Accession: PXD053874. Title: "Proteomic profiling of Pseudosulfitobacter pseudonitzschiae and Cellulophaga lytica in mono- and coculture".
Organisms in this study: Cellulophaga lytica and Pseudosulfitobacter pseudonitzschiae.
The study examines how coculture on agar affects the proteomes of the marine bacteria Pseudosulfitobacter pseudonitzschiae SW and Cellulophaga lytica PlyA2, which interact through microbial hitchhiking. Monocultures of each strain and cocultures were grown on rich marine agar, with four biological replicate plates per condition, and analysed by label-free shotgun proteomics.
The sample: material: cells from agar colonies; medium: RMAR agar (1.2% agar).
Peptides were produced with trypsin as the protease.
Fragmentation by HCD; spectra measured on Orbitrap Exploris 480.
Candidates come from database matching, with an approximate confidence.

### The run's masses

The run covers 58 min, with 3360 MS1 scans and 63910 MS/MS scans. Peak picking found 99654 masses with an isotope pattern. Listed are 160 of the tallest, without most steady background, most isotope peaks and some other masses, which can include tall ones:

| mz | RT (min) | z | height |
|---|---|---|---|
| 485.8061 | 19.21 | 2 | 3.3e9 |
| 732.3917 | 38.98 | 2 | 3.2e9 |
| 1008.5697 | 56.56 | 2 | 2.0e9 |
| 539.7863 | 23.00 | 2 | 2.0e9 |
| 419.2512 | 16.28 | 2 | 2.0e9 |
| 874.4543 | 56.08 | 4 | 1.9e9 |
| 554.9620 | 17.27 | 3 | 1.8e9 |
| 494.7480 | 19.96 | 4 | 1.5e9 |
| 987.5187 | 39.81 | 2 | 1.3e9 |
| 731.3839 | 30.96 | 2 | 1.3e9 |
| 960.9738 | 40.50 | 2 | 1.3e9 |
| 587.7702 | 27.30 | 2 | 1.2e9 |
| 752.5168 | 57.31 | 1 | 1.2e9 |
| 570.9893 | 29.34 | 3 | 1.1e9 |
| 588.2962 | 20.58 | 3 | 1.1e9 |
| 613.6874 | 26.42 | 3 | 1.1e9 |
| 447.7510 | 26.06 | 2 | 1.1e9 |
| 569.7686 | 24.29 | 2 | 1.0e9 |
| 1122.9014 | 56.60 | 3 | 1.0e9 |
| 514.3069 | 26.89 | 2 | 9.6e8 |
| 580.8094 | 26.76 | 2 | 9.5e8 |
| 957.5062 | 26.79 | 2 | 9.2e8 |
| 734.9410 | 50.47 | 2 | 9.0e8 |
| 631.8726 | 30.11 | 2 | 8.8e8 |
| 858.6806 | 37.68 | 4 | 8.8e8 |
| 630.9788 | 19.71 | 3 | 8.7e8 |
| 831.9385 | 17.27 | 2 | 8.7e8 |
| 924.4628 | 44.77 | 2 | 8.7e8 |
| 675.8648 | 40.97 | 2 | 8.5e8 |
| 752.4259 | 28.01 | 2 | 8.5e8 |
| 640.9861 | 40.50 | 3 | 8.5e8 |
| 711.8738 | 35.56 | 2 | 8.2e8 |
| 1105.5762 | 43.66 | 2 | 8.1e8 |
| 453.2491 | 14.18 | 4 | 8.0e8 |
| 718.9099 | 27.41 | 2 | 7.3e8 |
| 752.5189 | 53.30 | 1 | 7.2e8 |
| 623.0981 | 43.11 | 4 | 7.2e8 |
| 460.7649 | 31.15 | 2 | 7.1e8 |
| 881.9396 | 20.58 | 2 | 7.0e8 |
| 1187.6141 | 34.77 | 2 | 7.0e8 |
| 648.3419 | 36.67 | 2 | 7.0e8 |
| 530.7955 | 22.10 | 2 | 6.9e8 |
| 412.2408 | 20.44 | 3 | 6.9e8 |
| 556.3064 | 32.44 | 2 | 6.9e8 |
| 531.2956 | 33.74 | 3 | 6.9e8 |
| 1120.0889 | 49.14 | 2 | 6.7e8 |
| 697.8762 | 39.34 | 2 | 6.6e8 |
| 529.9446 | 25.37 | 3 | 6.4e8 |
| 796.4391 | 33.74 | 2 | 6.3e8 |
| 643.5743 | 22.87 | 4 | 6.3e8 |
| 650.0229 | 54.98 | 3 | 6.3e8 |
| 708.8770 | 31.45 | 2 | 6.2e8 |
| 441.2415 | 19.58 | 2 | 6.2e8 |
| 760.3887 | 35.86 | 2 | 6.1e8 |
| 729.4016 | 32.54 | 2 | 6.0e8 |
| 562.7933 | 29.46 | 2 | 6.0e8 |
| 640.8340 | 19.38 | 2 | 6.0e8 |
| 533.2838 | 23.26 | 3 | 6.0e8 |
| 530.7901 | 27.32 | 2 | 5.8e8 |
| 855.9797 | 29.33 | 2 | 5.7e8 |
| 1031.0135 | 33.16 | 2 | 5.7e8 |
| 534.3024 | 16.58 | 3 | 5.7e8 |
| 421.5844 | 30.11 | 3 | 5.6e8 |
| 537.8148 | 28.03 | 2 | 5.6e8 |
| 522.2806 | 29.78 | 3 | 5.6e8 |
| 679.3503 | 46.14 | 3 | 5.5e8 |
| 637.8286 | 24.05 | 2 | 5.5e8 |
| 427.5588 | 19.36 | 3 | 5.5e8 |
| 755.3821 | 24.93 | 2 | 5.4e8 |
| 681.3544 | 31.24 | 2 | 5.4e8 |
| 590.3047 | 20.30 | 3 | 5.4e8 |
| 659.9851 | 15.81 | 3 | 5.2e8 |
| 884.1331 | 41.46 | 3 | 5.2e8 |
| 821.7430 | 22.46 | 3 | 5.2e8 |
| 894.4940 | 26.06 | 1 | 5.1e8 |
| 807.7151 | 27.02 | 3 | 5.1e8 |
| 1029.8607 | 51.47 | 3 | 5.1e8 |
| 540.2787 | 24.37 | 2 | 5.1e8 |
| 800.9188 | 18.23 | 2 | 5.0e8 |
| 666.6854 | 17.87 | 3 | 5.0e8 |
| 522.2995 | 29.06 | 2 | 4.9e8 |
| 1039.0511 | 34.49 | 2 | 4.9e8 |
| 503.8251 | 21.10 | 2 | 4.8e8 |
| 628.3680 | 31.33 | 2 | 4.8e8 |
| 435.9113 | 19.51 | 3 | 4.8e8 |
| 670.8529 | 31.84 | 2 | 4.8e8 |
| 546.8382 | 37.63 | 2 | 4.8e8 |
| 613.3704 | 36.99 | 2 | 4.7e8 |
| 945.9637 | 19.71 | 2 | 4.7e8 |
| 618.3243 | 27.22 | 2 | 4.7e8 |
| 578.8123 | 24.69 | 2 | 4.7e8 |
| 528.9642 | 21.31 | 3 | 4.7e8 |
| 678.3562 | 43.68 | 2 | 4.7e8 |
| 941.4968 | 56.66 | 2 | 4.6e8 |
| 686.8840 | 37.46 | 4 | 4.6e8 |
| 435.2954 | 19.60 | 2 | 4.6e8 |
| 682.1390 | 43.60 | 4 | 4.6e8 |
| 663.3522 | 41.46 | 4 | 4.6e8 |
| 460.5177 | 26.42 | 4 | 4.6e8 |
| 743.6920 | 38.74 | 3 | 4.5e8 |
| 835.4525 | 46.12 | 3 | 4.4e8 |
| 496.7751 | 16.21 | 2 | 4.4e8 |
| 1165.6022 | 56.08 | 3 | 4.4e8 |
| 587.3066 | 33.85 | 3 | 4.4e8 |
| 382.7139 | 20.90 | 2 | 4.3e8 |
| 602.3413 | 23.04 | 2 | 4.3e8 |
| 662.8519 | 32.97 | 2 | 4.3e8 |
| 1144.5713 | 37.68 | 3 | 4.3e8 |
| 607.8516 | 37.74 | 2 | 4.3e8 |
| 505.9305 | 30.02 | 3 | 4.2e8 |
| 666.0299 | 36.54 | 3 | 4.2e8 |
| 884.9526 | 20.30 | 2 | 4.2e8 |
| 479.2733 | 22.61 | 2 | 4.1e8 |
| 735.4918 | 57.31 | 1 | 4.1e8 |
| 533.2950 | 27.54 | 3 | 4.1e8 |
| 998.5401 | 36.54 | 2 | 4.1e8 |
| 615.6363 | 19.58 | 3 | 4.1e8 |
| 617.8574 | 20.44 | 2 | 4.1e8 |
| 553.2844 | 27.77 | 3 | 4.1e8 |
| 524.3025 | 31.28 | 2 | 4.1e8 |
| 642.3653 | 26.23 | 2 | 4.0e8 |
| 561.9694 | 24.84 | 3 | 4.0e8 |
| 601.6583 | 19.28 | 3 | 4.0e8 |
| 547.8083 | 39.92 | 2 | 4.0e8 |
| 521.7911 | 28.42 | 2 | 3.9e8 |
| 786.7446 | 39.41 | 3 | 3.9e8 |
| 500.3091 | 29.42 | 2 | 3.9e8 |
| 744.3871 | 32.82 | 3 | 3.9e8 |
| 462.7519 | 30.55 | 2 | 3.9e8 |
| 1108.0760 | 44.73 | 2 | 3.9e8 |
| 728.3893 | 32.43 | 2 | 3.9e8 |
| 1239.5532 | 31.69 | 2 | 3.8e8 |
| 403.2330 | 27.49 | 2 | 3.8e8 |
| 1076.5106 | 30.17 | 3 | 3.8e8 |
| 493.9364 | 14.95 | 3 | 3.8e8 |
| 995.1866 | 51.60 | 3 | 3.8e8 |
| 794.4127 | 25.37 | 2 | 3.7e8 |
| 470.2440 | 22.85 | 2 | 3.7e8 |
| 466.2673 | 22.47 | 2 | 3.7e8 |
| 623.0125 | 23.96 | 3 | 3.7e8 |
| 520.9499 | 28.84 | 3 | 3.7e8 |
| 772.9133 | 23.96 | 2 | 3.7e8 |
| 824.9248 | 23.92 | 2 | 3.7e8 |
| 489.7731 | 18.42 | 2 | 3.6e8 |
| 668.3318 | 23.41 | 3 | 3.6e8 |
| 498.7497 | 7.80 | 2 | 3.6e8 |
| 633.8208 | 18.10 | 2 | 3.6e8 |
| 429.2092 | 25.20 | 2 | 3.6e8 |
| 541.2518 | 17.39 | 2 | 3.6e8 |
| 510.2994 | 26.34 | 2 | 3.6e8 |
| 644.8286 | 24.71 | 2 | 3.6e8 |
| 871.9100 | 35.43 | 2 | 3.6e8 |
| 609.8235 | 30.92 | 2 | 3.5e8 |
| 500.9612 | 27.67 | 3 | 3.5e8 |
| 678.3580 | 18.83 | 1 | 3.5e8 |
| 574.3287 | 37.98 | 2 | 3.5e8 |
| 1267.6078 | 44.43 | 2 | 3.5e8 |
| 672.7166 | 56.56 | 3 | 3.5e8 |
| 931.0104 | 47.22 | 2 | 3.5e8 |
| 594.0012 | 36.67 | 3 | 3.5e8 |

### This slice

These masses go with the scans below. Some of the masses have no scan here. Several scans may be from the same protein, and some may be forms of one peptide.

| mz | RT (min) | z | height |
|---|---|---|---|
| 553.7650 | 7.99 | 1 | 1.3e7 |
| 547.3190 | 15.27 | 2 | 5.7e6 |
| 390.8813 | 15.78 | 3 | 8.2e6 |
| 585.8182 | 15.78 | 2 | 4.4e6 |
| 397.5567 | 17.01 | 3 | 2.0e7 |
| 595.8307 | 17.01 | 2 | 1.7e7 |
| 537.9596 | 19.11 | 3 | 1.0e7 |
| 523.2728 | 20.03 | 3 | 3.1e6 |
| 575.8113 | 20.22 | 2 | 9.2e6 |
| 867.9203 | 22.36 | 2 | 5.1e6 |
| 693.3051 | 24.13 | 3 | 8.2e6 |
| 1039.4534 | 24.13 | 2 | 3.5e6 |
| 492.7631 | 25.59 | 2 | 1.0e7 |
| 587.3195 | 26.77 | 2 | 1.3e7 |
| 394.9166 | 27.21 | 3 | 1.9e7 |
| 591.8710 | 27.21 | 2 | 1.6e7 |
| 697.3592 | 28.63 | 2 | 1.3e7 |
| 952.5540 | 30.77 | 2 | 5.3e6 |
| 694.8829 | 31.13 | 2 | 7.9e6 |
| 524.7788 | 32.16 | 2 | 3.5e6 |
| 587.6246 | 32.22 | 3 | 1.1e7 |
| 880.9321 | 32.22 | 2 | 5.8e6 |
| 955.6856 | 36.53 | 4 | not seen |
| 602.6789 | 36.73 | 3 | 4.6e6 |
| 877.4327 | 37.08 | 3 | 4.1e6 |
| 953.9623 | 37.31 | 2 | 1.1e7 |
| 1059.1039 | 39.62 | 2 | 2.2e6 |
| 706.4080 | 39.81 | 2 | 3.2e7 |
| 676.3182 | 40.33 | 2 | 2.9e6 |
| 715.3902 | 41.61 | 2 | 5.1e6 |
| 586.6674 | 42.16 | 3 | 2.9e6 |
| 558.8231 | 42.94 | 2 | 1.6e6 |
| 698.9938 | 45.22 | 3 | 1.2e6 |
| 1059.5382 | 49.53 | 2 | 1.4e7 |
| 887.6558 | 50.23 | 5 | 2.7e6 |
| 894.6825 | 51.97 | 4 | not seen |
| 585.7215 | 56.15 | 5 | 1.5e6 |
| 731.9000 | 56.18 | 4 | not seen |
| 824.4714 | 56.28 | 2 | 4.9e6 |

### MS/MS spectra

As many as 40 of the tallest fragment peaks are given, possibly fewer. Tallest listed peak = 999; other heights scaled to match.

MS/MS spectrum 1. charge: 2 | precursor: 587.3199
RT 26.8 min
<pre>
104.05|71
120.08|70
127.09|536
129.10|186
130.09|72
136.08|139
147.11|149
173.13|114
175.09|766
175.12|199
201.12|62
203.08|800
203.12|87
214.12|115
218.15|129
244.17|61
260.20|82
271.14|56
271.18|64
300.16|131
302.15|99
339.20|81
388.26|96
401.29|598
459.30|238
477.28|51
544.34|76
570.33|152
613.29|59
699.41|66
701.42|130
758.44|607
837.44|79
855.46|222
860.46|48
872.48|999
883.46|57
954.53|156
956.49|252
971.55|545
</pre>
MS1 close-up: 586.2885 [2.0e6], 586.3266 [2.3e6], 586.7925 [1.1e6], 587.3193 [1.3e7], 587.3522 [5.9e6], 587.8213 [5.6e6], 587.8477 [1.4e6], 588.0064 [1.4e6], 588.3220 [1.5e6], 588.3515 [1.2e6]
Peak identities:
147.11: y1+ +K
218.15: y2+ +A
699.41: y6+
956.49: b8+
129.10: y1-H2O+
130.09: y1-NH3+
201.12: y2-NH3+
136.08: immonium Y
Candidate peptides:
  [Gln->pyro-Glu]-QISYLRPDAK | probable, 90%

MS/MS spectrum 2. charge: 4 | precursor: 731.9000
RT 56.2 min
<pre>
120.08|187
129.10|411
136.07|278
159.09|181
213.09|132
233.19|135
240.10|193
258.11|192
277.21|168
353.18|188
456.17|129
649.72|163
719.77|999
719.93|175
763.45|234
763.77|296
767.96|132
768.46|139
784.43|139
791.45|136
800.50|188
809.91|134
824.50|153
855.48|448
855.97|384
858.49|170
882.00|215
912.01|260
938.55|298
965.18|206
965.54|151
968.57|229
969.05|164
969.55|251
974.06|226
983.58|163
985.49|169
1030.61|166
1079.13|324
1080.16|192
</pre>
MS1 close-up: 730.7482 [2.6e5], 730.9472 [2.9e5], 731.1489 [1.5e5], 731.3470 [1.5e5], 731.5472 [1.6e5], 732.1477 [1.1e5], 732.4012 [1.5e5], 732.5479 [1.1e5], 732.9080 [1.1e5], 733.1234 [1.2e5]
Peak identities:
767.96: y13++
824.50: y14++ +I
882.00: y15++ +D
938.55: y16++ +L
974.06: y17++ +A
649.72: y17+++
1030.61: y18++ +L
1079.13: y19++ +P
719.77: y19+++
763.45: y20+++ +M
213.09: b2-H2O+
456.17: b4-H2O+
136.07: immonium Y
768.46: y13++ 13C
Candidate peptides:
  ETENYMPLALDISHKILQELAALRR | probable, 90%

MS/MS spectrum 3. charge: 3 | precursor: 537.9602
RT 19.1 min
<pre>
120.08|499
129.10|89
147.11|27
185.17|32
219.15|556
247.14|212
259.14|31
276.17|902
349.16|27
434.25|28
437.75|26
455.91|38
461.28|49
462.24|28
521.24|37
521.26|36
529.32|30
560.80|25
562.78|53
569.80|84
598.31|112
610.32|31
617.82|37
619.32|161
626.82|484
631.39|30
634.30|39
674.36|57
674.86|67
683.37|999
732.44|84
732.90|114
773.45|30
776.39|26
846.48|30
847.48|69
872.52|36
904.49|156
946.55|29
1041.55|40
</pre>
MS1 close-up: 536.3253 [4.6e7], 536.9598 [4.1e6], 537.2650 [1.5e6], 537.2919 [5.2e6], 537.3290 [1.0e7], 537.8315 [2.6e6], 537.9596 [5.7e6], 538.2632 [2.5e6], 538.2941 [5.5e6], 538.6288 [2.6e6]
Peak identities:
147.11: y1+ +K
461.28: y4+ +TGR
631.39: y6+ +GL
732.44: y7+ +T
904.49: y9+ +GD
1041.55: y10+ +H
569.80: y11++ +P
598.31: y12++ +G
683.37: y14++ +IG
455.91: y14+++
732.90: y15++ +V
247.14: b2+ +FV
626.82: b13++
129.10: y1-H2O+
560.80: y11-H2O++
674.36: y14-H2O++
617.82: b13-H2O++
219.15: a2+
349.16: int GGPH
120.08: immonium F
674.86: y14-H2O++ 13C
Candidate peptides:
  FVIGGPHGDTGLTGRK | secure, 99%

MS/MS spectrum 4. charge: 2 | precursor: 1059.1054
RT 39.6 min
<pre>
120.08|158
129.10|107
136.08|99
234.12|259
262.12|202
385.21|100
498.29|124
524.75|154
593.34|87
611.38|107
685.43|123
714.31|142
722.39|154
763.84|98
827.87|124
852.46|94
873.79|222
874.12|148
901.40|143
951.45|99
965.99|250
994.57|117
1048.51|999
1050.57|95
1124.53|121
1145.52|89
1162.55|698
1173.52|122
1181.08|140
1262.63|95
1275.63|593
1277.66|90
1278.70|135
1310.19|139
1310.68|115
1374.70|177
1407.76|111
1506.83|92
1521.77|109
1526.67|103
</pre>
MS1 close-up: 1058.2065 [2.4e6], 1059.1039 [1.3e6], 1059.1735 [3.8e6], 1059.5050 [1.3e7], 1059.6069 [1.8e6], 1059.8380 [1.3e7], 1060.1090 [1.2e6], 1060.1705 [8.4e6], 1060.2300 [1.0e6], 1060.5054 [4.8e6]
Peak identities:
685.43: y7+
994.57: y10+ +HAT
1278.70: y13+ +NGI
1407.76: y14+ +E
1506.83: y15+ +V
385.21: b4+
498.29: b5+ +L
611.38: b6+ +L
129.10: y1-H2O+
Candidate peptides:
  AALELLVENGIHATPVSAIAK | probable, 90%

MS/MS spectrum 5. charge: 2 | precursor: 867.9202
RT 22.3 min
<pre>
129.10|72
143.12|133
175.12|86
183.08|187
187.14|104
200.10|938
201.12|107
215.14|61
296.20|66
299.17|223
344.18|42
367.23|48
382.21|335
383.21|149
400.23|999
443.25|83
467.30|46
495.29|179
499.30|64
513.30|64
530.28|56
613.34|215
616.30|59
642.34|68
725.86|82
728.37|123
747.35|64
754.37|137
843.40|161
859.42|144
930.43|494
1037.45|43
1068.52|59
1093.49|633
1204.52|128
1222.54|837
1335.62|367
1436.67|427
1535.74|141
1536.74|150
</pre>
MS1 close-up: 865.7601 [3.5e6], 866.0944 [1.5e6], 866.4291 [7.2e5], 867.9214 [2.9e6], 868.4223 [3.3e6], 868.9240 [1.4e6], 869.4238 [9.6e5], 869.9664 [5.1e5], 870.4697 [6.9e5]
Peak identities:
175.12: y1+ +R
400.23: y3+ +PQ
499.30: y4+ +V
613.34: y5+ +N
728.37: y6+ +D
843.40: y7+ +D
930.43: y8+ +S
1093.49: y9+ +Y
1222.54: y10+ +E
1436.67: y12+ +TI
1535.74: y13+ +V
200.10: b2+ +AQ
299.17: b3+ +V
513.30: b5+ +TI
642.34: b6+ +E
1335.62: b12+
383.21: y3-NH3+
1204.52: y10-H2O+
183.08: b2-NH3+
382.21: b4-H2O+
495.29: b5-H2O+
187.14: int TI-CO
201.12: int VT
215.14: int TI
344.18: int TIE
443.25: int VTIE
1536.74: y13+ 13C
Candidate peptides:
  AQVTIEYSDDNVPQR | secure, 99%

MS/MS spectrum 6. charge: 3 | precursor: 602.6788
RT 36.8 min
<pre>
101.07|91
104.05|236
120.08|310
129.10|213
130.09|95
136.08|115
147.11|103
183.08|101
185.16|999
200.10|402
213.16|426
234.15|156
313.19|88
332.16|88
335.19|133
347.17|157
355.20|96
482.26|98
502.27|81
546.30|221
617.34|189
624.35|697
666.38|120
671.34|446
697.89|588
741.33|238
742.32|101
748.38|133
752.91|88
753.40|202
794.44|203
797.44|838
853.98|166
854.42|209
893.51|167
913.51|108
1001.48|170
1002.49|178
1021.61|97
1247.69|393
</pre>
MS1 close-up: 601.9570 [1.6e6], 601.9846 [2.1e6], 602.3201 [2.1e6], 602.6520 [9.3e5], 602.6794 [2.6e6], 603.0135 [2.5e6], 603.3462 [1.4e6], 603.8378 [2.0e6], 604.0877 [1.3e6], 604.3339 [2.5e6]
Peak identities:
147.11: y1+ +K
234.15: y2+ +S
335.19: y3+ +T
482.26: y4+ +F
666.38: y6+ +AL
794.44: y7+ +Q
893.51: y8+ +V
1021.61: y9+ +K
1247.69: y11+ +PE
624.35: y11++
697.89: y12++ +F
797.44: y14++ +AQ
853.98: y15++ +I
213.16: b2+ +VI
913.51: b8+
129.10: y1-H2O+
130.09: y1-NH3+
752.91: y13-H2O++
753.40: y13-NH3++
185.16: a2+
200.10: int AQ
313.19: int IAQ
347.17: int AQF
355.20: int PEK
502.27: int FPEK
101.07: immonium Q
120.08: immonium F
Candidate peptides:
  VIAQFPEKVQALFTSK | secure, 99%

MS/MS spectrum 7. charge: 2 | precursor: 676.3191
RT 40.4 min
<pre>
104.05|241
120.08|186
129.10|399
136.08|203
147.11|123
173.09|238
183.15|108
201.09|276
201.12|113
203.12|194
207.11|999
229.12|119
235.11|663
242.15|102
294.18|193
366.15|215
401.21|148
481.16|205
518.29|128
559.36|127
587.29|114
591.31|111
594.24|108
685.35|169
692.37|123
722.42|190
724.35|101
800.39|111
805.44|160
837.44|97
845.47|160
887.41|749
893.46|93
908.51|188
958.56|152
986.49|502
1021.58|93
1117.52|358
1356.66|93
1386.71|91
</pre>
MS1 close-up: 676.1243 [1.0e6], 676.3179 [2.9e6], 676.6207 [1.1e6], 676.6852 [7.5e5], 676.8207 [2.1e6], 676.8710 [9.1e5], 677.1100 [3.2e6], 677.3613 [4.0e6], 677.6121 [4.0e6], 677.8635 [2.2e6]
Peak identities:
147.11: y1+ +K
294.18: y2+ +F
685.35: y5+ +YDI
800.39: y6+ +D
887.41: y7+ +S
986.49: y8+ +V
1117.52: y9+ +M
235.11: b2+ +SF
366.15: b3+ +M
129.10: y1-H2O+
207.11: a2+
201.12: int DI-CO
229.12: int DI
481.16: int SDYD
104.05: immonium M
120.08: immonium F
136.08: immonium Y
Candidate peptides:
  SFMVSDYDIFK | secure, 99%
Probably mixed in: LQTDVIDLYQLHWPER [z=3] - b2+ 242.15, y3+ 401.21, y4+ 587.29, y5+ 724.35, y6+ 837.44

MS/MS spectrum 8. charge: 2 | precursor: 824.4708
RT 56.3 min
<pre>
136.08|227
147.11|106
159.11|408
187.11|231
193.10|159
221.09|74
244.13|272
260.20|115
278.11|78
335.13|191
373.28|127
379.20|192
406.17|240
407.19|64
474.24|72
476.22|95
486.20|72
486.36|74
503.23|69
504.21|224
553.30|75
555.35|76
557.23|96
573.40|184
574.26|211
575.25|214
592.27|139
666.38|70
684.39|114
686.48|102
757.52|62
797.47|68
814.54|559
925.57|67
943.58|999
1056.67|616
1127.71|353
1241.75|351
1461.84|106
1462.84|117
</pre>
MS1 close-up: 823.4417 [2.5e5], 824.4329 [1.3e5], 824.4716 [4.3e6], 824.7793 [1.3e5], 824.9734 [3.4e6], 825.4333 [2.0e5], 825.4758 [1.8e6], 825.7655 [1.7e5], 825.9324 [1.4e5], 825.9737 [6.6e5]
Peak identities:
147.11: y1+ +K
260.20: y2+ +I
373.28: y3+ +L
486.36: y4+ +L
573.40: y5+ +S
686.48: y6+ +I
757.52: y7+ +A
814.54: y8+ +G
943.58: y9+ +E
1056.67: y10+ +I
1127.71: y11+ +A
1241.75: y12+ +N
1461.84: y14+ +GY
187.11: b2+ +SV
244.13: b3+ +G
407.19: b4+ +Y
592.27: b6+ +NA
925.57: y9-H2O+
555.35: y11-H2O++
503.23: b5-H2O+
504.21: b5-NH3+
574.26: b6-H2O+
575.25: b6-NH3+
159.11: a2+
379.20: a4+
193.10: int GY-CO
221.09: int GY
278.11: int YN
335.13: int GYN
406.17: int GYNA
136.08: immonium Y
1462.84: y14+ 13C
Candidate peptides:
  SVGYNAIEGAISLLIK | secure, 99%

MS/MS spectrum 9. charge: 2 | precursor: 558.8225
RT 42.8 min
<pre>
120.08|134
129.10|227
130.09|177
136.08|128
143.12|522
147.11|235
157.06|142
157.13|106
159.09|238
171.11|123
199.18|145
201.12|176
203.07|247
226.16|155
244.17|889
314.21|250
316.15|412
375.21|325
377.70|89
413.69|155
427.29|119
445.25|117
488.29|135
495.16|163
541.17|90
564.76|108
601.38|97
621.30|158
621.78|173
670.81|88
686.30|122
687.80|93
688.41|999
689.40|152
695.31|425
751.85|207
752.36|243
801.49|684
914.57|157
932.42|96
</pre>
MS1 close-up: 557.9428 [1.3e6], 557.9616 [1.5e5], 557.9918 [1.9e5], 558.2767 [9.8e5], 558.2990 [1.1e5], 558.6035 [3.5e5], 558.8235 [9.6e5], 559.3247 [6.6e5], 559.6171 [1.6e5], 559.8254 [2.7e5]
Peak identities:
147.11: y1+ +K
244.17: y2+ +P
375.21: y3+ +M
488.29: y4+ +L
601.38: y5+ +I
688.41: y6+ +S
801.49: y7+ +I
914.57: y8+ +I
203.07: b2+ +SD
316.15: b3+ +I
129.10: y1-H2O+
130.09: y1-NH3+
226.16: y2-H2O+
201.12: int IS
314.21: int IIS
427.29: int IISI
445.25: int SILM
Candidate peptides:
  SDIISILMPK | secure, 99%

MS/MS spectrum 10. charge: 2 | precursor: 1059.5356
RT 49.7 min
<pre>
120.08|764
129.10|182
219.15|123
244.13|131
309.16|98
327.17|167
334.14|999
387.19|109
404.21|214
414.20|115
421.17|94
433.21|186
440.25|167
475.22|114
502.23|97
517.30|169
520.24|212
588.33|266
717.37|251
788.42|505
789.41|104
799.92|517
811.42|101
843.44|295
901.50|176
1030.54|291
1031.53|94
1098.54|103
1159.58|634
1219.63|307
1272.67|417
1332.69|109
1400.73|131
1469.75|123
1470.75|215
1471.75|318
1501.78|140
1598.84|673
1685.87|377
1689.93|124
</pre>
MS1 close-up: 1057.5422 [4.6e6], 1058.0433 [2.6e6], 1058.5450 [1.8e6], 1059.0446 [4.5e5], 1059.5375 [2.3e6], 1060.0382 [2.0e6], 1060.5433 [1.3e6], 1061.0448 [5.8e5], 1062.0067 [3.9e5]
Peak identities: none
Candidate peptides: no reliable match

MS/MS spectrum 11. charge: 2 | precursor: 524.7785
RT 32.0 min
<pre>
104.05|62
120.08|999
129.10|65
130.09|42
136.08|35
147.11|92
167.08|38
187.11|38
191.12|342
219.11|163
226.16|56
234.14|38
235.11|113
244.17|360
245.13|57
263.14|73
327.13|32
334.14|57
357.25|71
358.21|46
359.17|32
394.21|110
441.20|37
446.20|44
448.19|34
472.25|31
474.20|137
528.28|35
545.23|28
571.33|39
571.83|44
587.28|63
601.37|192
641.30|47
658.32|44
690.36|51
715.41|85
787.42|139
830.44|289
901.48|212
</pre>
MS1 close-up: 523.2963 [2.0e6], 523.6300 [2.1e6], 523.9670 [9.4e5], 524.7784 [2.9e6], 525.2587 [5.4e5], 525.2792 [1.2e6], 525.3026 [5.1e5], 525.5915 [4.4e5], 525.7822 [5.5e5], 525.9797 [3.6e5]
Peak identities:
147.11: y1+ +K
244.17: y2+ +P
357.25: y3+ +L
601.37: y5+ +PF
715.41: y6+ +N
358.21: y6++
830.44: y7+ +D
901.48: y8+ +A
219.11: b2+ +FA
334.14: b3+ +D
448.19: b4+ +N
545.23: b5+ +P
129.10: y1-H2O+
130.09: y1-NH3+
226.16: y2-H2O+
191.12: a2+
245.13: int PF
327.13: int DNP
359.17: int NPF
472.25: int NPFL
474.20: int DNPF
120.08: immonium F
Candidate peptides:
  FADNPFLPK | secure, 99%

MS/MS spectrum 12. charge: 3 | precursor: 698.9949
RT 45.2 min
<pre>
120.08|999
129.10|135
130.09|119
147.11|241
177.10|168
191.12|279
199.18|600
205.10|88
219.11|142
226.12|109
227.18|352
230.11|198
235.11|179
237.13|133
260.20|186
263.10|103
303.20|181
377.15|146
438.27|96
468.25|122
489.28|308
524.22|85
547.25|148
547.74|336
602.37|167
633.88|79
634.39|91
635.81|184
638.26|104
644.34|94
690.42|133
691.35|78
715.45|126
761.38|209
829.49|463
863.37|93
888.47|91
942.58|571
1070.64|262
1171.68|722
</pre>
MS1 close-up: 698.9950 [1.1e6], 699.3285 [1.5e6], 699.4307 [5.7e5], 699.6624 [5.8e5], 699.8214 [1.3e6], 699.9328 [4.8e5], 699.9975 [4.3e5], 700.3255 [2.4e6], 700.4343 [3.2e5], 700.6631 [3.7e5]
Peak identities: none
Candidate peptides: unknown
Part of the spectrum fits: ILTQLNLLWGVK [z=2] - y1+ 147.11, b2+ 227.18, y3+ 303.20, y4+ 489.28, y5+ 602.37, y6+ 715.45, y7+ 829.49, y8+ 942.58, y9+ 1070.64, y10+ 1171.68

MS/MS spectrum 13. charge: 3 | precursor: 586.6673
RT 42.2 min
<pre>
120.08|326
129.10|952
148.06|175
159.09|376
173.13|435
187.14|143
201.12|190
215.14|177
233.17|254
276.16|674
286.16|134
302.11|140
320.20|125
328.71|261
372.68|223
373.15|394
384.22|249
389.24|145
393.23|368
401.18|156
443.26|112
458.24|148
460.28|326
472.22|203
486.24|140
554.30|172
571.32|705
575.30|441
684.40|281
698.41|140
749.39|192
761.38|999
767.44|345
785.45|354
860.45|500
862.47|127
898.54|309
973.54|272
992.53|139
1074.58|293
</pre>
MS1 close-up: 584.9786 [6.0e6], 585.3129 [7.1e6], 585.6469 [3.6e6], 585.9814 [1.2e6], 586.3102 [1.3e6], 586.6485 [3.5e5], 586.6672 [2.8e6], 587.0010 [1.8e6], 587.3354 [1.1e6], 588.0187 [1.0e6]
Peak identities:
148.06: y1+ +E
276.16: y2+ +K
389.24: y3+ +I
460.28: y4+ +A
575.30: y5+ +D
761.38: y6+ +W
860.45: y7+ +V
973.54: y8+ +L
1074.58: y9+ +T
201.12: b2+ +SL
443.26: b4+ +KN
571.32: b5+ +Q
684.40: b6+ +I
785.45: b7+ +T
393.23: b7++
898.54: b8+ +L
372.68: y6-NH3++
554.30: b5-NH3+
767.44: b7-H2O+
384.22: b7-H2O++
173.13: a2+
187.14: int IT-CO
215.14: int IT
302.11: int WD
401.18: int VWD
472.22: int VWDA
486.24: int WDAI
159.09: immonium W
Candidate peptides:
  SLKNQITLVWDAIKE | secure, 99%

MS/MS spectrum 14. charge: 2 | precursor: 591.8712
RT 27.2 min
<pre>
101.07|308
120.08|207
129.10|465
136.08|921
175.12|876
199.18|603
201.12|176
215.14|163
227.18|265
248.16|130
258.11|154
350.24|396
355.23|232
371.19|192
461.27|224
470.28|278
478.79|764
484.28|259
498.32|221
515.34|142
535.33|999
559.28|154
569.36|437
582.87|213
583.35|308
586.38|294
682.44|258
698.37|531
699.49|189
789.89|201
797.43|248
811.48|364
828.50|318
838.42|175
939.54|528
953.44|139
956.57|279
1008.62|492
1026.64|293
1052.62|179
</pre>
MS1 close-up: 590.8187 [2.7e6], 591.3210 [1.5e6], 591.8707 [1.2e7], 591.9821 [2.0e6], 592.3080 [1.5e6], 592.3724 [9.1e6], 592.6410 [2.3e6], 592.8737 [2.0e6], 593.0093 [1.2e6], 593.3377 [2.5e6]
Peak identities:
175.12: y1+ +R
515.34: y4+ +ALR
586.38: y5+ +A
350.24: y6++ +L
828.50: y7+ +E
956.57: y8+ +Q
478.79: y8++
535.33: y9++ +L
227.18: b2+ +IL
355.23: b3+ +Q
484.28: b4+ +E
1008.62: b9+
498.32: y4-NH3+
569.36: y5-NH3+
682.44: y6-NH3+
811.48: y7-NH3+
939.54: y8-NH3+
470.28: y8-NH3++
1052.62: y9-NH3+
199.18: a2+
582.87: parent-H2O++
583.35: parent-NH3++
258.11: int QE
371.19: int LQE
101.07: immonium Q
Candidate peptides:
  ILQELAALRR | secure, 99%

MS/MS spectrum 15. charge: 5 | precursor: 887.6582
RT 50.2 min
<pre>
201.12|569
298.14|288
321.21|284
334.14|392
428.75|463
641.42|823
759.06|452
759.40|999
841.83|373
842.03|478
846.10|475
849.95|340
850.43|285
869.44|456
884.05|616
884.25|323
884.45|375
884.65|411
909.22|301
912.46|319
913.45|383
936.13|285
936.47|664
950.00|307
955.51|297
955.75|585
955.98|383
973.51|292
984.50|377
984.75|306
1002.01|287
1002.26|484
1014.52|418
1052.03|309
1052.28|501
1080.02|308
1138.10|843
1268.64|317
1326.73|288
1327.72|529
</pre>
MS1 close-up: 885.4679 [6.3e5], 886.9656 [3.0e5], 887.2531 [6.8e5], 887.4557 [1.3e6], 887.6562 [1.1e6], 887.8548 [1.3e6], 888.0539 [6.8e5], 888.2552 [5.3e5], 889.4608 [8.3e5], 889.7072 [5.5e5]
Peak identities: none
Candidate peptides: unidentified

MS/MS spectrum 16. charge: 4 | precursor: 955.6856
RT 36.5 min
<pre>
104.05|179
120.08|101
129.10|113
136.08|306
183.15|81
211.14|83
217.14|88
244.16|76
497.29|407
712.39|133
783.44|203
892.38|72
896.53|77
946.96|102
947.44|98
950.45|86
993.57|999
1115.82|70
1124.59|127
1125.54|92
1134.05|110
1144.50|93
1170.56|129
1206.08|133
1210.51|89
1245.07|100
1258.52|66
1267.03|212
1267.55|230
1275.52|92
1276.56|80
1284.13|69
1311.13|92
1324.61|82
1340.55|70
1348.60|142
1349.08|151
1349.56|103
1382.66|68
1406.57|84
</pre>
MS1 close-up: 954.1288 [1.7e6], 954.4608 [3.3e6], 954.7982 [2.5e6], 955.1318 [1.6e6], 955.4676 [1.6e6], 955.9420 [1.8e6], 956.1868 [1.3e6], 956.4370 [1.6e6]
Peak identities:
712.39: y6+
783.44: y7+ +A
896.53: y8+ +L
993.57: y9+ +P
497.29: y9++
1134.05: y20++
1144.50: b12+
1275.52: b13+ +M
1406.57: b14+ +M
1267.03: b24++
129.10: y1-H2O+
1125.54: y20-NH3++
1258.52: b13-NH3+
183.15: int PL-CO
211.14: int PL
104.05: immonium M
120.08: immonium F
136.08: immonium Y
Candidate peptides:
  GSKEEQGAGDQGMMFGYASKETENYMPLALDISHK | probable, 90%

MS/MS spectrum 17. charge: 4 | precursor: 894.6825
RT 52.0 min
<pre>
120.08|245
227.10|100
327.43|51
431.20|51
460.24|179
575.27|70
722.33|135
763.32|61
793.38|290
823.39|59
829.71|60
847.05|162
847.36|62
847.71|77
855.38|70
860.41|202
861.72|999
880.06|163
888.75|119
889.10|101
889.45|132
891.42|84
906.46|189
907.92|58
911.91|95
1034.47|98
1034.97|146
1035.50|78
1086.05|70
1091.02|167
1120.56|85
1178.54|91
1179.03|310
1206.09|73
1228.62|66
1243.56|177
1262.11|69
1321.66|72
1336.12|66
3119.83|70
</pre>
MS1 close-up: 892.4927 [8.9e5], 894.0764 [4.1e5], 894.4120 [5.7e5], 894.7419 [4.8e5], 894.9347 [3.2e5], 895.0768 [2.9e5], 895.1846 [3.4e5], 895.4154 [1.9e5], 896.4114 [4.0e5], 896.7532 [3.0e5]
Peak identities:
460.24: y4+
575.27: y5+ +D
722.33: y6+ +F
793.38: y7+ +A
906.46: y8+ +L
891.42: y16++
1034.47: b20++
1091.02: b21++ +L
1262.11: b24++ +LDN
1035.50: y9-H2O+
120.08: immonium F
1034.97: b20++ 13C
Candidate peptides:
  TSESVSEGHPDKIADQISDALLDNFLAFDPESK | probable, 90%

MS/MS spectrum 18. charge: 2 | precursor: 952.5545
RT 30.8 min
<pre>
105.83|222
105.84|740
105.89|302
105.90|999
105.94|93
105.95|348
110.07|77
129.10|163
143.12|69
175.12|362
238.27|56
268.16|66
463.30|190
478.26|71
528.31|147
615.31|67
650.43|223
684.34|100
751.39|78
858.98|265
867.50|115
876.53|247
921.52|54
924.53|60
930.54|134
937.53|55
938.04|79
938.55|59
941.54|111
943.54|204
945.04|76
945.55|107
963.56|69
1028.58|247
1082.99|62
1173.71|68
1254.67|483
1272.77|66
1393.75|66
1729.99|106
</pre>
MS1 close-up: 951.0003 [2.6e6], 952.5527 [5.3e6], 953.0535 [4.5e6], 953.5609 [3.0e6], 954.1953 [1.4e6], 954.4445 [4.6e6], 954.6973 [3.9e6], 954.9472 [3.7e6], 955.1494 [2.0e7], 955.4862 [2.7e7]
Peak identities: none
Candidate peptides: unassigned

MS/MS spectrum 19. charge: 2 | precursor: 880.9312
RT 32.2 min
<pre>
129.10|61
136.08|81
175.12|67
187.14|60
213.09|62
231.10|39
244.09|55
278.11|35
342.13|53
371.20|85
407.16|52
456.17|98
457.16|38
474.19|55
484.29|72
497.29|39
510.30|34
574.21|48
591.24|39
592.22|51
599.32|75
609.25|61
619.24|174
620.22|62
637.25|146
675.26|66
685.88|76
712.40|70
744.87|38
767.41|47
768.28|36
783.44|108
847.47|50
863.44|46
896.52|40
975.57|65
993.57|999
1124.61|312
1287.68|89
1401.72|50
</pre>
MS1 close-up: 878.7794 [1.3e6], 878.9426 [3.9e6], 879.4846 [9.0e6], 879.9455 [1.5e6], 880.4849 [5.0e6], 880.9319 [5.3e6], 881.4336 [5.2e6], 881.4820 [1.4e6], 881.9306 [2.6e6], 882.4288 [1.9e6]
Against scan 16, this peptide measures about 2058.87 Da lighter. The peaks in common include that scan's y6+, y7+, y8+, y9+ and y9++.
Peak identities:
371.20: y3+ +SHK
484.29: y4+ +I
599.32: y5+ +D
712.40: y6+ +L
783.44: y7+ +A
896.52: y8+ +L
993.57: y9+ +P
497.29: y9++
1124.61: y10+ +M
1287.68: y11+ +Y
1401.72: y12+ +N
231.10: b2+ +ET
474.19: b4+ +EN
637.25: b5+ +Y
768.28: b6+ +M
129.10: y1-H2O+
975.57: y9-H2O+
213.09: b2-H2O+
342.13: b3-H2O+
456.17: b4-H2O+
457.16: b4-NH3+
619.24: b5-H2O+
620.22: b5-NH3+
609.25: a5+
244.09: int EN
278.11: int NY
407.16: int ENY
510.30: int PLALD
136.08: immonium Y
Candidate peptides:
  ETENYMPLALDISHK | secure, 99%

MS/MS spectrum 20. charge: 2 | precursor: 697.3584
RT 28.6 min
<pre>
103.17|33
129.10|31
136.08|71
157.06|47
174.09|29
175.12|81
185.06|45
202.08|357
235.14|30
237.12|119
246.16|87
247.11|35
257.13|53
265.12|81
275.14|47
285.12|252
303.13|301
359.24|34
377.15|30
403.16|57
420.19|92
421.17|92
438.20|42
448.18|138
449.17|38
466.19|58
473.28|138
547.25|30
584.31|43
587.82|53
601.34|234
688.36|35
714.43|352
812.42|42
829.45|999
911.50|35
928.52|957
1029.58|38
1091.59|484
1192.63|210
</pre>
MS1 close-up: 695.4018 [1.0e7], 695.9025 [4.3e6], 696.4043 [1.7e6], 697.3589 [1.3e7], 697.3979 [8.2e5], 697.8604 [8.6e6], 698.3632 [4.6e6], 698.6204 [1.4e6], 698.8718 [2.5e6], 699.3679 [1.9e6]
Peak identities:
175.12: y1+ +R
246.16: y2+ +A
359.24: y3+ +I
473.28: y4+ +N
601.34: y5+ +Q
714.43: y6+ +L
829.45: y7+ +D
928.52: y8+ +V
1091.59: y9+ +Y
1192.63: y10+ +T
202.08: b2+ +SN
303.13: b3+ +T
466.19: b4+ +Y
584.31: y5-NH3+
812.42: y7-NH3+
911.50: y8-NH3+
587.82: y10-H2O++
185.06: b2-NH3+
285.12: b3-H2O+
448.18: b4-H2O+
449.17: b4-NH3+
547.25: b5-H2O+
174.09: a2+
275.14: a3+
438.20: a4+
237.12: int TY-CO
247.11: int TY-H2O
265.12: int TY
136.08: immonium Y
Candidate peptides:
  SNTYVDLQNIAR | secure, 99%

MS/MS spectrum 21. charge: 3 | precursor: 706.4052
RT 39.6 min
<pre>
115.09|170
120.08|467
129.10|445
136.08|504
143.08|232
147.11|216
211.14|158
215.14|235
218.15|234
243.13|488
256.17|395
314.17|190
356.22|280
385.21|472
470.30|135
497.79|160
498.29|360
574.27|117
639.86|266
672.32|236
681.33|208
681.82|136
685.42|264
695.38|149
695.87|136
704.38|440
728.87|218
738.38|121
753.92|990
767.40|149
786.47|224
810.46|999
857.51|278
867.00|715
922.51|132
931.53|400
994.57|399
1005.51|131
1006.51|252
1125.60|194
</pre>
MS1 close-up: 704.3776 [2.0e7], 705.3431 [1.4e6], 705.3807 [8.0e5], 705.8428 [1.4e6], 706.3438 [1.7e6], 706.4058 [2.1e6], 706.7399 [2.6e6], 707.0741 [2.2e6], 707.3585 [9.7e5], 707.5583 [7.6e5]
The same neutral mass as scan 4, at another charge and at about the same time. The peaks in common include scan 4's b4+, b5+, y7+ and y10+.
Peak identities:
147.11: y1+ +K
218.15: y2+ +A
685.42: y7+
786.47: y8+ +T
857.51: y9+ +A
994.57: y10+ +H
497.79: y10++
639.86: y13++ +NGI
704.38: y14++ +E
753.92: y15++ +V
810.46: y16++ +L
867.00: y17++ +L
931.53: y18++ +E
143.08: b2+ +AA
256.17: b3+ +L
385.21: b4+ +E
498.29: b5+ +L
129.10: y1-H2O+
695.38: y14-H2O++
695.87: y14-NH3++
922.51: y18-H2O++
115.09: a2+
215.14: int LE-CO
243.13: int LE
314.17: int ALE
356.22: int LEL
Candidate peptides:
  AALELLVENGIHATPVSAIAK | secure, 99%

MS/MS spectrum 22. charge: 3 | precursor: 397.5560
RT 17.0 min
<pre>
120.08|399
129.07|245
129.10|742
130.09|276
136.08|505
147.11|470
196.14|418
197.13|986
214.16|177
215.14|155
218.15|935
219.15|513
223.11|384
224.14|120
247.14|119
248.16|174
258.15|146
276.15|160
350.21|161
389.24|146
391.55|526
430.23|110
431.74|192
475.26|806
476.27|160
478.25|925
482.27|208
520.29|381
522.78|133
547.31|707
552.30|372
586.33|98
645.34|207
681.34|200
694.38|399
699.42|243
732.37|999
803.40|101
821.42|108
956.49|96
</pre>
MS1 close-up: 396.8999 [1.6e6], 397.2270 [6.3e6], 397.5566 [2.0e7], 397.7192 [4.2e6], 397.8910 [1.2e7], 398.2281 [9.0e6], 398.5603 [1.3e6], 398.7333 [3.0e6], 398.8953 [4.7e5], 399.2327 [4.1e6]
Against scan 1, the neutral mass is about 17.02 Da heavier. Shared peaks include that scan's y1+, y2+ and y6+.
Peak identities:
147.11: y1+ +K
218.15: y2+ +A
430.23: y4+ +PD
586.33: y5+ +R
699.42: y6+ +L
350.21: y6++
431.74: y7++ +Y
475.26: y8++ +S
522.78: b9++
129.10: y1-H2O+
130.09: y1-NH3+
224.14: b2-H2O+
956.49: b8-NH3+
478.25: b8-H2O++
214.16: a2+
391.55: parent-H2O+++
482.27: int LRPD
520.29: int SYLR
136.08: immonium Y
Candidate peptides:
  QISYLRPDAK | secure, 99%

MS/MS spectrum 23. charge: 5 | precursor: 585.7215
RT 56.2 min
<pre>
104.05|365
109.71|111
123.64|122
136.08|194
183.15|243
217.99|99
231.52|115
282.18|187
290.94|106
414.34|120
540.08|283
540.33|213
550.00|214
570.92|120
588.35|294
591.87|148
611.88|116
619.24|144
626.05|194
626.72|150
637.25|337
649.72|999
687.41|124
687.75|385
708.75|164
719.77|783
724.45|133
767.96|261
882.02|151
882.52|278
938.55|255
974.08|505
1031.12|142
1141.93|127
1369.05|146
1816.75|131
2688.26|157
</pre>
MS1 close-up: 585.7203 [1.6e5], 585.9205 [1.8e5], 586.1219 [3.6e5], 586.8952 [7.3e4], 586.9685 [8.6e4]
The same neutral mass as scan 2, at another charge and at about the same time. The peaks in common include scan 2's y13++, y15++, y16++, y17++, y17+++ and y19+++.
Peak identities:
591.87: y10++
724.45: y12++ +HK
767.96: y13++ +S
550.00: y14+++ +I
882.02: y15++ +D
588.35: y15+++
938.55: y16++ +L
626.05: y16+++
974.08: y17++ +A
649.72: y17+++
687.41: y18+++ +L
719.77: y19+++ +P
637.25: b5+
619.24: b5-H2O+
282.18: int PLA
104.05: immonium M
136.08: immonium Y
882.52: y15++ 13C
Candidate peptides:
  ETENYMPLALDISHKILQELAALRR | probable, 90%

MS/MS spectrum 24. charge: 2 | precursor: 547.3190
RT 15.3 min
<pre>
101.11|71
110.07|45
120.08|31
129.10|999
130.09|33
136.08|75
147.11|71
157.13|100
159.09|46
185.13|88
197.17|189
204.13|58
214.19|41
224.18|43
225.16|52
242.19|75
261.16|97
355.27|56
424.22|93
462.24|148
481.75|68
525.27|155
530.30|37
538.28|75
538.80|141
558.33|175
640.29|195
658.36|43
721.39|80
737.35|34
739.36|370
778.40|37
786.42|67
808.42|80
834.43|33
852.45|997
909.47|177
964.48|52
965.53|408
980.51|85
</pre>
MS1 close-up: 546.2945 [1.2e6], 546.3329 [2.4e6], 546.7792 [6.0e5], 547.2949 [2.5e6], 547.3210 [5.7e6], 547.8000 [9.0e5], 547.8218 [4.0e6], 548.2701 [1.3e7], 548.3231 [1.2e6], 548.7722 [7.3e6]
Peak identities:
147.11: y1+ +K
204.13: y2+ +G
261.16: y3+ +G
424.22: y4+ +Y
525.27: y5+ +T
640.29: y6+ +D
739.36: y7+ +V
852.45: y8+ +I
965.53: y9+ +I
242.19: b2+ +KI
355.27: b3+ +I
129.10: y1-H2O+
130.09: y1-NH3+
834.43: y8-H2O+
224.18: b2-H2O+
225.16: b2-NH3+
101.11: a1+
214.19: a2+
538.80: parent-NH3++
136.08: immonium Y
Candidate peptides:
  KIIVDTYGGK | secure, 99%
Probably mixed in: IATSYPNTVK [z=2] - b2+ 185.13, y5+ 558.33, y6+ 721.39, y7+ 808.42, y8+ 909.47, y9+ 980.51

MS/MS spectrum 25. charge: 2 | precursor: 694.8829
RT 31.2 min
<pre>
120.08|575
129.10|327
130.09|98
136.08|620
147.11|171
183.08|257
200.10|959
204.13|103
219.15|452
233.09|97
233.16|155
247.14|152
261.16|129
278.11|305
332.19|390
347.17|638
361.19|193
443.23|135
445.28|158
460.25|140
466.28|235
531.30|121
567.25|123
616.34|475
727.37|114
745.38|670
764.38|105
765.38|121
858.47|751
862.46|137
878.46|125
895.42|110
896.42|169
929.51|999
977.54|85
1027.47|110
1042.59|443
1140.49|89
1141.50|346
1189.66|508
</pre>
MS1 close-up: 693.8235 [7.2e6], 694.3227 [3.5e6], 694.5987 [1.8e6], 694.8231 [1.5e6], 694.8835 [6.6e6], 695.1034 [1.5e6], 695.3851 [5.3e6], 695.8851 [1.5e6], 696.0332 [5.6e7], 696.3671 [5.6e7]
Peak identities:
147.11: y1+ +K
204.13: y2+ +G
332.19: y4+ +GA
445.28: y5+ +I
616.34: y7+ +GN
745.38: y8+ +E
858.47: y9+ +I
929.51: y10+ +A
1042.59: y11+ +L
1189.66: y12+ +F
200.10: b2+ +AQ
347.17: b3+ +F
460.25: b4+ +L
531.30: b5+ +A
129.10: y1-H2O+
130.09: y1-NH3+
727.37: y8-H2O+
183.08: b2-NH3+
443.23: b4-NH3+
233.16: int FL-CO
261.16: int FL
120.08: immonium F
Candidate peptides:
  AQFLAIEGNIGAGK | secure, 99%
Probably mixed in: FVNMMMWDGKK [z=2] - b2+ 247.14, b3+ 361.19, y6+ 764.38, y7+ 895.42, y9+ 1140.49

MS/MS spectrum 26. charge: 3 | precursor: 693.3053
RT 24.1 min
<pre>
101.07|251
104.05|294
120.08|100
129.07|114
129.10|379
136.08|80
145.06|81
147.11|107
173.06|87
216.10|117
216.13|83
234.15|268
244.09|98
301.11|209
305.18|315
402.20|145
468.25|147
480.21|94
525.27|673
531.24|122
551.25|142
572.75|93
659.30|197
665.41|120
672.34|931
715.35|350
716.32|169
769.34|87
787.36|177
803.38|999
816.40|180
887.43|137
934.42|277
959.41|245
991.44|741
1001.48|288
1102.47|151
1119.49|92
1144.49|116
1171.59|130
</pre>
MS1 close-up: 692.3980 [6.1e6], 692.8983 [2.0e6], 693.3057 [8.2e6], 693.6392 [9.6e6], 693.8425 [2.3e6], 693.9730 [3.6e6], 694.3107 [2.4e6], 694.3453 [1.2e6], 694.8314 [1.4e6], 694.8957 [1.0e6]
Peak identities:
147.11: y1+ +K
234.15: y2+ +S
305.18: y3+ +A
468.25: y4+ +Y
525.27: y5+ +G
672.34: y6+ +F
803.38: y7+ +M
934.42: y8+ +M
991.44: y9+ +G
1119.49: y10+ +Q
145.06: b2+ +GS
402.20: b4+ +KE
531.24: b5+ +E
659.30: b6+ +Q
716.32: b7+ +G
787.36: b8+ +A
959.41: b10+ +GD
480.21: b10++
1144.49: b12+ +QG
572.75: b12++
129.10: y1-H2O+
216.13: y2-H2O+
1102.47: y10-NH3+
551.25: y10-H2O++
769.34: b8-H2O+
129.07: int GA
173.06: int GD
216.10: int DQ-CO
244.09: int DQ
301.11: int GDQ
101.07: immonium Q
104.05: immonium M
120.08: immonium F
136.08: immonium Y
Candidate peptides:
  GSKEEQGAGDQGMMFGYASK | secure, 99%

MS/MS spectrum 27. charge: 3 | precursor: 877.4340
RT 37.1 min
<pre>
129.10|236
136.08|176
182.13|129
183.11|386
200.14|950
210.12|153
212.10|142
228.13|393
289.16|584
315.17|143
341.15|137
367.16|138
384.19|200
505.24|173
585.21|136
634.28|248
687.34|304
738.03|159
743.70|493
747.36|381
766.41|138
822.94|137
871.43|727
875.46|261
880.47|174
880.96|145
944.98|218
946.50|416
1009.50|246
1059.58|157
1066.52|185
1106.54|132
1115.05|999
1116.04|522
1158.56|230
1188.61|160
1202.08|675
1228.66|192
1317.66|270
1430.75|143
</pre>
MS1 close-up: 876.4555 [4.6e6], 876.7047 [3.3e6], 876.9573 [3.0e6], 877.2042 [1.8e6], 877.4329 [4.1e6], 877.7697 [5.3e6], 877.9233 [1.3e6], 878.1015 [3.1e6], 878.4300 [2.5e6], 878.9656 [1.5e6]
Peak identities:
289.16: y2+ +NR
505.24: y4+ +TD
634.28: y5+ +E
747.36: y6+ +L
875.46: y7+ +K
946.50: y8+ +A
1059.58: y9+ +I
1188.61: y10+ +E
1317.66: y11+ +E
1430.75: y12+ +I
766.41: y13++ +T
822.94: y14++ +L
880.47: y15++ +D
944.98: y16++ +E
1009.50: y17++ +E
1066.52: y18++ +N
1115.05: y19++ +P
1158.56: y20++ +S
1202.08: y21++ +S
228.13: b2+ +QV
315.17: b3+ +S
1106.54: y19-NH3++
210.12: b2-H2O+
384.19: b4-H2O+
200.14: a2+
871.43: parent-H2O+++
212.10: int PN
341.15: int PNE
585.21: int PNEED
Candidate peptides:
  QVSSPNEEDLTIEEIAKLETDNR | secure, 99%

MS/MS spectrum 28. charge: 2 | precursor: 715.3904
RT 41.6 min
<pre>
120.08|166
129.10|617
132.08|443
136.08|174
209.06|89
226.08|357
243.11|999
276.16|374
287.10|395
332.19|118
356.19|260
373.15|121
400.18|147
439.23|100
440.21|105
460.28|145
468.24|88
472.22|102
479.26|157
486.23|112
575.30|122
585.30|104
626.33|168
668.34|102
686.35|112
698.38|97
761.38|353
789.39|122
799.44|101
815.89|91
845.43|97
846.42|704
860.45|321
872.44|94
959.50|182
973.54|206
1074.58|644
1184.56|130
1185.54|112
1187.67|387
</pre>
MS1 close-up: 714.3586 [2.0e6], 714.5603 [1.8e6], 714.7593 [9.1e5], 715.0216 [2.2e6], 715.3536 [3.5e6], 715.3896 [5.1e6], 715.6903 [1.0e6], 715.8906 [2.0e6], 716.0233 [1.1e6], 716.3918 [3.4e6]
Against scan 13, this peptide measures about 328.21 Da lighter. Shared peaks include scan 13's y2+, y4+, y5+, y6+, y7+, y8+ and y9+. Moved by the same mass: that scan's b5+ to 243.11 (b2+ here), b6+ to 356.19 (b3+ here).
Peak identities:
276.16: y2+ +KE
460.28: y4+ +AI
575.30: y5+ +D
761.38: y6+ +W
860.45: y7+ +V
973.54: y8+ +L
1074.58: y9+ +T
1187.67: y10+ +I
243.11: b2+ +NQ
356.19: b3+ +I
226.08: b2-NH3+
439.23: b4-H2O+
440.21: b4-NH3+
373.15: int WDA
472.22: int VWDA
486.23: int WDAI
Candidate peptides:
  NQITLVWDAIKE | secure, 99%

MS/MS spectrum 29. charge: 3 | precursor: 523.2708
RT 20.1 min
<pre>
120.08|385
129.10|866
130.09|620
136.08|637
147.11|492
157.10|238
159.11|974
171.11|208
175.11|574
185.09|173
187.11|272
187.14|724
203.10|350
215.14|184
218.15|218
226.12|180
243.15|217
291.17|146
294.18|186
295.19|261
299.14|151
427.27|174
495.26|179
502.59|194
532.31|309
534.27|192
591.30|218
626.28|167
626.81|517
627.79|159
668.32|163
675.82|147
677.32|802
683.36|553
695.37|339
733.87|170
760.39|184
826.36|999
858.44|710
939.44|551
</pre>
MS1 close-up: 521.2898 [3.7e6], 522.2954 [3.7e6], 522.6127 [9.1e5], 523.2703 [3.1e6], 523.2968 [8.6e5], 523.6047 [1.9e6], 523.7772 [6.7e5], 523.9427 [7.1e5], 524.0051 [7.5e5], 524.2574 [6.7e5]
Peak identities:
147.11: y1+ +K
218.15: y2+ +A
495.26: y4+ +YN
826.36: y7+ +SED
939.44: y8+ +I
534.27: y9++ +K
591.30: y10++ +N
626.81: y11++ +A
683.36: y12++ +L
733.87: y13++ +T
203.10: b2+ +TT
675.82: b12++
129.10: y1-H2O+
130.09: y1-NH3+
185.09: b2-H2O+
175.11: a2+
187.14: int TL-CO
215.14: int TL
243.15: int NK
427.27: int LANK
136.08: immonium Y
Candidate peptides:
  TTLANKISEDYNAK | secure, 99%

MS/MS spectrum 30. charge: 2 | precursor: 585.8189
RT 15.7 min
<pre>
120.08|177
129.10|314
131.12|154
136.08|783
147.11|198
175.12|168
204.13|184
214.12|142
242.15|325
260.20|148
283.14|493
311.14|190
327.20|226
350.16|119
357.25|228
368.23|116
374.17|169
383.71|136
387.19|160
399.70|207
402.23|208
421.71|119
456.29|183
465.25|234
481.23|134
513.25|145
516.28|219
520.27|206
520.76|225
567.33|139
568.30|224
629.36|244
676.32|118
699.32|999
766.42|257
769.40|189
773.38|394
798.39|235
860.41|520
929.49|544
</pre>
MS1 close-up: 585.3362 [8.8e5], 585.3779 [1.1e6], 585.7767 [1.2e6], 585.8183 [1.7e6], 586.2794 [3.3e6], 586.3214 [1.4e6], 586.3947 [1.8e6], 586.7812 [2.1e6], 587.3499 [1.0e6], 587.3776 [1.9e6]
Peak identities:
147.11: y1+ +K
204.13: y2+ +G
402.23: y4+ +PT
516.28: y5+ +N
629.36: y6+ +I
766.42: y7+ +H
383.71: y7++
929.49: y8+ +Y
465.25: y8++
242.15: b2+ +IQ
769.40: b6+
129.10: y1-H2O+
520.27: y9-H2O++
520.76: y9-NH3++
136.08: immonium Y
Candidate peptides:
  IQYHINPTGK | secure, 99%

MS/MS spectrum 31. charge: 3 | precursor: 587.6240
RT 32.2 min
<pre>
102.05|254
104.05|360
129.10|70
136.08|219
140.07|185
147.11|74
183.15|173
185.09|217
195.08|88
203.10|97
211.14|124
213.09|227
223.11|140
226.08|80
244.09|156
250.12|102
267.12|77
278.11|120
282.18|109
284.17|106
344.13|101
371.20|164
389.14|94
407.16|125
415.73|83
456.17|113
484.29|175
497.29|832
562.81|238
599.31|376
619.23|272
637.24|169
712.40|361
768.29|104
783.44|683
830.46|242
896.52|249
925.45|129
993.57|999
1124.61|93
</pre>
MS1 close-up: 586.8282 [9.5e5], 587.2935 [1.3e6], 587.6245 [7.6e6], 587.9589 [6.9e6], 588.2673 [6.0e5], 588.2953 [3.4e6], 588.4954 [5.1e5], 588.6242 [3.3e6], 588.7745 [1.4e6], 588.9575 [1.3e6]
The same neutral mass as scan 19, at another charge and at about the same time. The peaks in common include scan 19's y4+, y5+, y6+, y7+, y8+, y9+, y9++ and y10+.
Peak identities:
147.11: y1+ +K
284.17: y2+ +H
371.20: y3+ +S
484.29: y4+ +I
599.31: y5+ +D
712.40: y6+ +L
783.44: y7+ +A
896.52: y8+ +L
993.57: y9+ +P
497.29: y9++
1124.61: y10+ +M
562.81: y10++
768.29: b6+
129.10: y1-H2O+
213.09: b2-H2O+
456.17: b4-H2O+
619.23: b5-H2O+
102.05: a1+
203.10: a2+
183.15: int PL-CO
211.14: int PL
226.08: int EN-H2O
244.09: int EN
250.12: int NY-CO
278.11: int NY
282.18: int PLA
389.14: int ENY-H2O
407.16: int ENY
104.05: immonium M
136.08: immonium Y
Candidate peptides:
  ETENYMPLALDISHK | secure, 99%

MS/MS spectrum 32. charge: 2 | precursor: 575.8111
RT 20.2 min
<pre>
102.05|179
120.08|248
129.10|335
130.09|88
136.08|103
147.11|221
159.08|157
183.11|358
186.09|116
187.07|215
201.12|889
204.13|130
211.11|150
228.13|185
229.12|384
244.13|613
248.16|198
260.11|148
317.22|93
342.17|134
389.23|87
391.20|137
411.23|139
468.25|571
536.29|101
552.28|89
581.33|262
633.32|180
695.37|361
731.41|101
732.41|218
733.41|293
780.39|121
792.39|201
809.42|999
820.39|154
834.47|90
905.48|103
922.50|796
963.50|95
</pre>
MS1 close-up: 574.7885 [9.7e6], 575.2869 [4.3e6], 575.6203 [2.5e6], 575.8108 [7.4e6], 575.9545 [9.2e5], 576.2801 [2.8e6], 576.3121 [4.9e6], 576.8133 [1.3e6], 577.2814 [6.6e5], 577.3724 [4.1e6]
Peak identities:
147.11: y1+ +K
248.16: y2+ +T
411.23: y3+ +Y
468.25: y4+ +G
581.33: y5+ +I
695.37: y6+ +N
809.42: y7+ +N
922.50: y8+ +I
229.12: b2+ +EV
129.10: y1-H2O+
130.09: y1-NH3+
792.39: y7-NH3+
905.48: y8-NH3+
211.11: b2-H2O+
552.28: b5-H2O+
102.05: a1+
201.12: a2+
228.13: int IN
342.17: int INN
136.08: immonium Y
Candidate peptides:
  EVINNIGYTK | secure, 99%

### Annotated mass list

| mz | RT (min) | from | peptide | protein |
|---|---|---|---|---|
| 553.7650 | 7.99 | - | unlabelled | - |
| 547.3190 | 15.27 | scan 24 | KIIVDTYGGK | metK |
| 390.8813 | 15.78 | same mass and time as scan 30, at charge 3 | IQYHINPTGK | metK |
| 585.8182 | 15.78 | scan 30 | IQYHINPTGK | metK |
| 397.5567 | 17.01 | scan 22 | QISYLRPDAK | metK |
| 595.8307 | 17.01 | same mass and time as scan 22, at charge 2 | QISYLRPDAK | metK |
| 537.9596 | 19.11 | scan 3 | FVIGGPHGDTGLTGRK | metK |
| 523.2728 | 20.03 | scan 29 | TTLANKISEDYNAK | 2-amino-4-hydroxy-6-hydroxymethyldihydropteridine pyrophosphokinase (F0RD52) |
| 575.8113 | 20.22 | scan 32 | EVINNIGYTK | metK |
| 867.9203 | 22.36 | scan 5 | AQVTIEYSDDNVPQR | metK |
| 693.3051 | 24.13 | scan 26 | GSKEEQGAGDQGMMFGYASK | metK |
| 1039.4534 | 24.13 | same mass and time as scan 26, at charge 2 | GSKEEQGAGDQGMMFGYASK | metK |
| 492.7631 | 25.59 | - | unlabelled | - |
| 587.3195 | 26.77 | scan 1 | [Gln->pyro-Glu]-QISYLRPDAK | metK |
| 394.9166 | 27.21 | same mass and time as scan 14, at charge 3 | ILQELAALRR | metK |
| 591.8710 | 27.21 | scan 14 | ILQELAALRR | metK |
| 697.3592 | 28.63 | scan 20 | SNTYVDLQNIAR | metK |
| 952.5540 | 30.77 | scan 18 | unlabelled | - |
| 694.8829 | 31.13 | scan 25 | AQFLAIEGNIGAGK | 2-amino-4-hydroxy-6-hydroxymethyldihydropteridine pyrophosphokinase (F0RD52) |
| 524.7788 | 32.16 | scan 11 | FADNPFLPK | 2-amino-4-hydroxy-6-hydroxymethyldihydropteridine pyrophosphokinase (F0RD52) |
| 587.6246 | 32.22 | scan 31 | ETENYMPLALDISHK | metK |
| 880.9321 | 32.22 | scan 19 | ETENYMPLALDISHK | metK |
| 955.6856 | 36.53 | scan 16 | GSKEEQGAGDQGMMFGYASKETENYMPLALDISHK | metK |
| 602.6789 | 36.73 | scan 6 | VIAQFPEKVQALFTSK | metK |
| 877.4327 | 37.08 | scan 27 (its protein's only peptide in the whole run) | QVSSPNEEDLTIEEIAKLETDNR | Membrane metalloprotease (F0RFP3) (rests on one peptide) |
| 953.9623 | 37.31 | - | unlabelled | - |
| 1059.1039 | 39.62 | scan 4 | AALELLVENGIHATPVSAIAK | Transcriptional regulator, TetR family (F0RHZ3) |
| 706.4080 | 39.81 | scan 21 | AALELLVENGIHATPVSAIAK | Transcriptional regulator, TetR family (F0RHZ3) |
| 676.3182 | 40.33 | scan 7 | SFMVSDYDIFK | 2-amino-4-hydroxy-6-hydroxymethyldihydropteridine pyrophosphokinase (F0RD52) |
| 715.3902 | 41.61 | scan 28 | NQITLVWDAIKE | Transcriptional regulator, TetR family (F0RHZ3) |
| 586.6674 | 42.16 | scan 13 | SLKNQITLVWDAIKE | Transcriptional regulator, TetR family (F0RHZ3) |
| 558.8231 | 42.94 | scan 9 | SDIISILMPK | metK |
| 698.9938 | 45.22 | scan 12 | unlabelled | - |
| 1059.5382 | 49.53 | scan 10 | unlabelled | - |
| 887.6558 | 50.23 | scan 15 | unlabelled | - |
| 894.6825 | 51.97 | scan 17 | TSESVSEGHPDKIADQISDALLDNFLAFDPESK | metK |
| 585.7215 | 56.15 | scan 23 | ETENYMPLALDISHKILQELAALRR | metK |
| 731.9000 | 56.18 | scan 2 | ETENYMPLALDISHKILQELAALRR | metK |
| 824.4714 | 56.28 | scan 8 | SVGYNAIEGAISLLIK | Transcriptional regulator, TetR family (F0RHZ3) |

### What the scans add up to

- Scans 1, 2, 3, 5, 6, 9, 14, 16, 17, 19, 20, 22, 23, 24, 26, 30, 31 and 32: 15 peptides of S-adenosylmethionine synthase (metK, F0RD84). These scans cover residues 6-38, 58-79, 109-153, 157-181 and 207-267 of its 418 residues.
- Scans 4, 8, 13, 21 and 28: 4 peptides of Transcriptional regulator, TetR family (Celly_1430, F0RHZ3). These scans cover residues 10-30, 115-130 and 169-183 of its 183 residues.
- Scans 7, 11, 25 and 29: 4 peptides of 2-amino-4-hydroxy-6-hydroxymethyldihydropteridine pyrophosphokinase (Celly_1930, F0RD52). These scans cover residues 179-206, 212-220 and 256-266 of its 381 residues.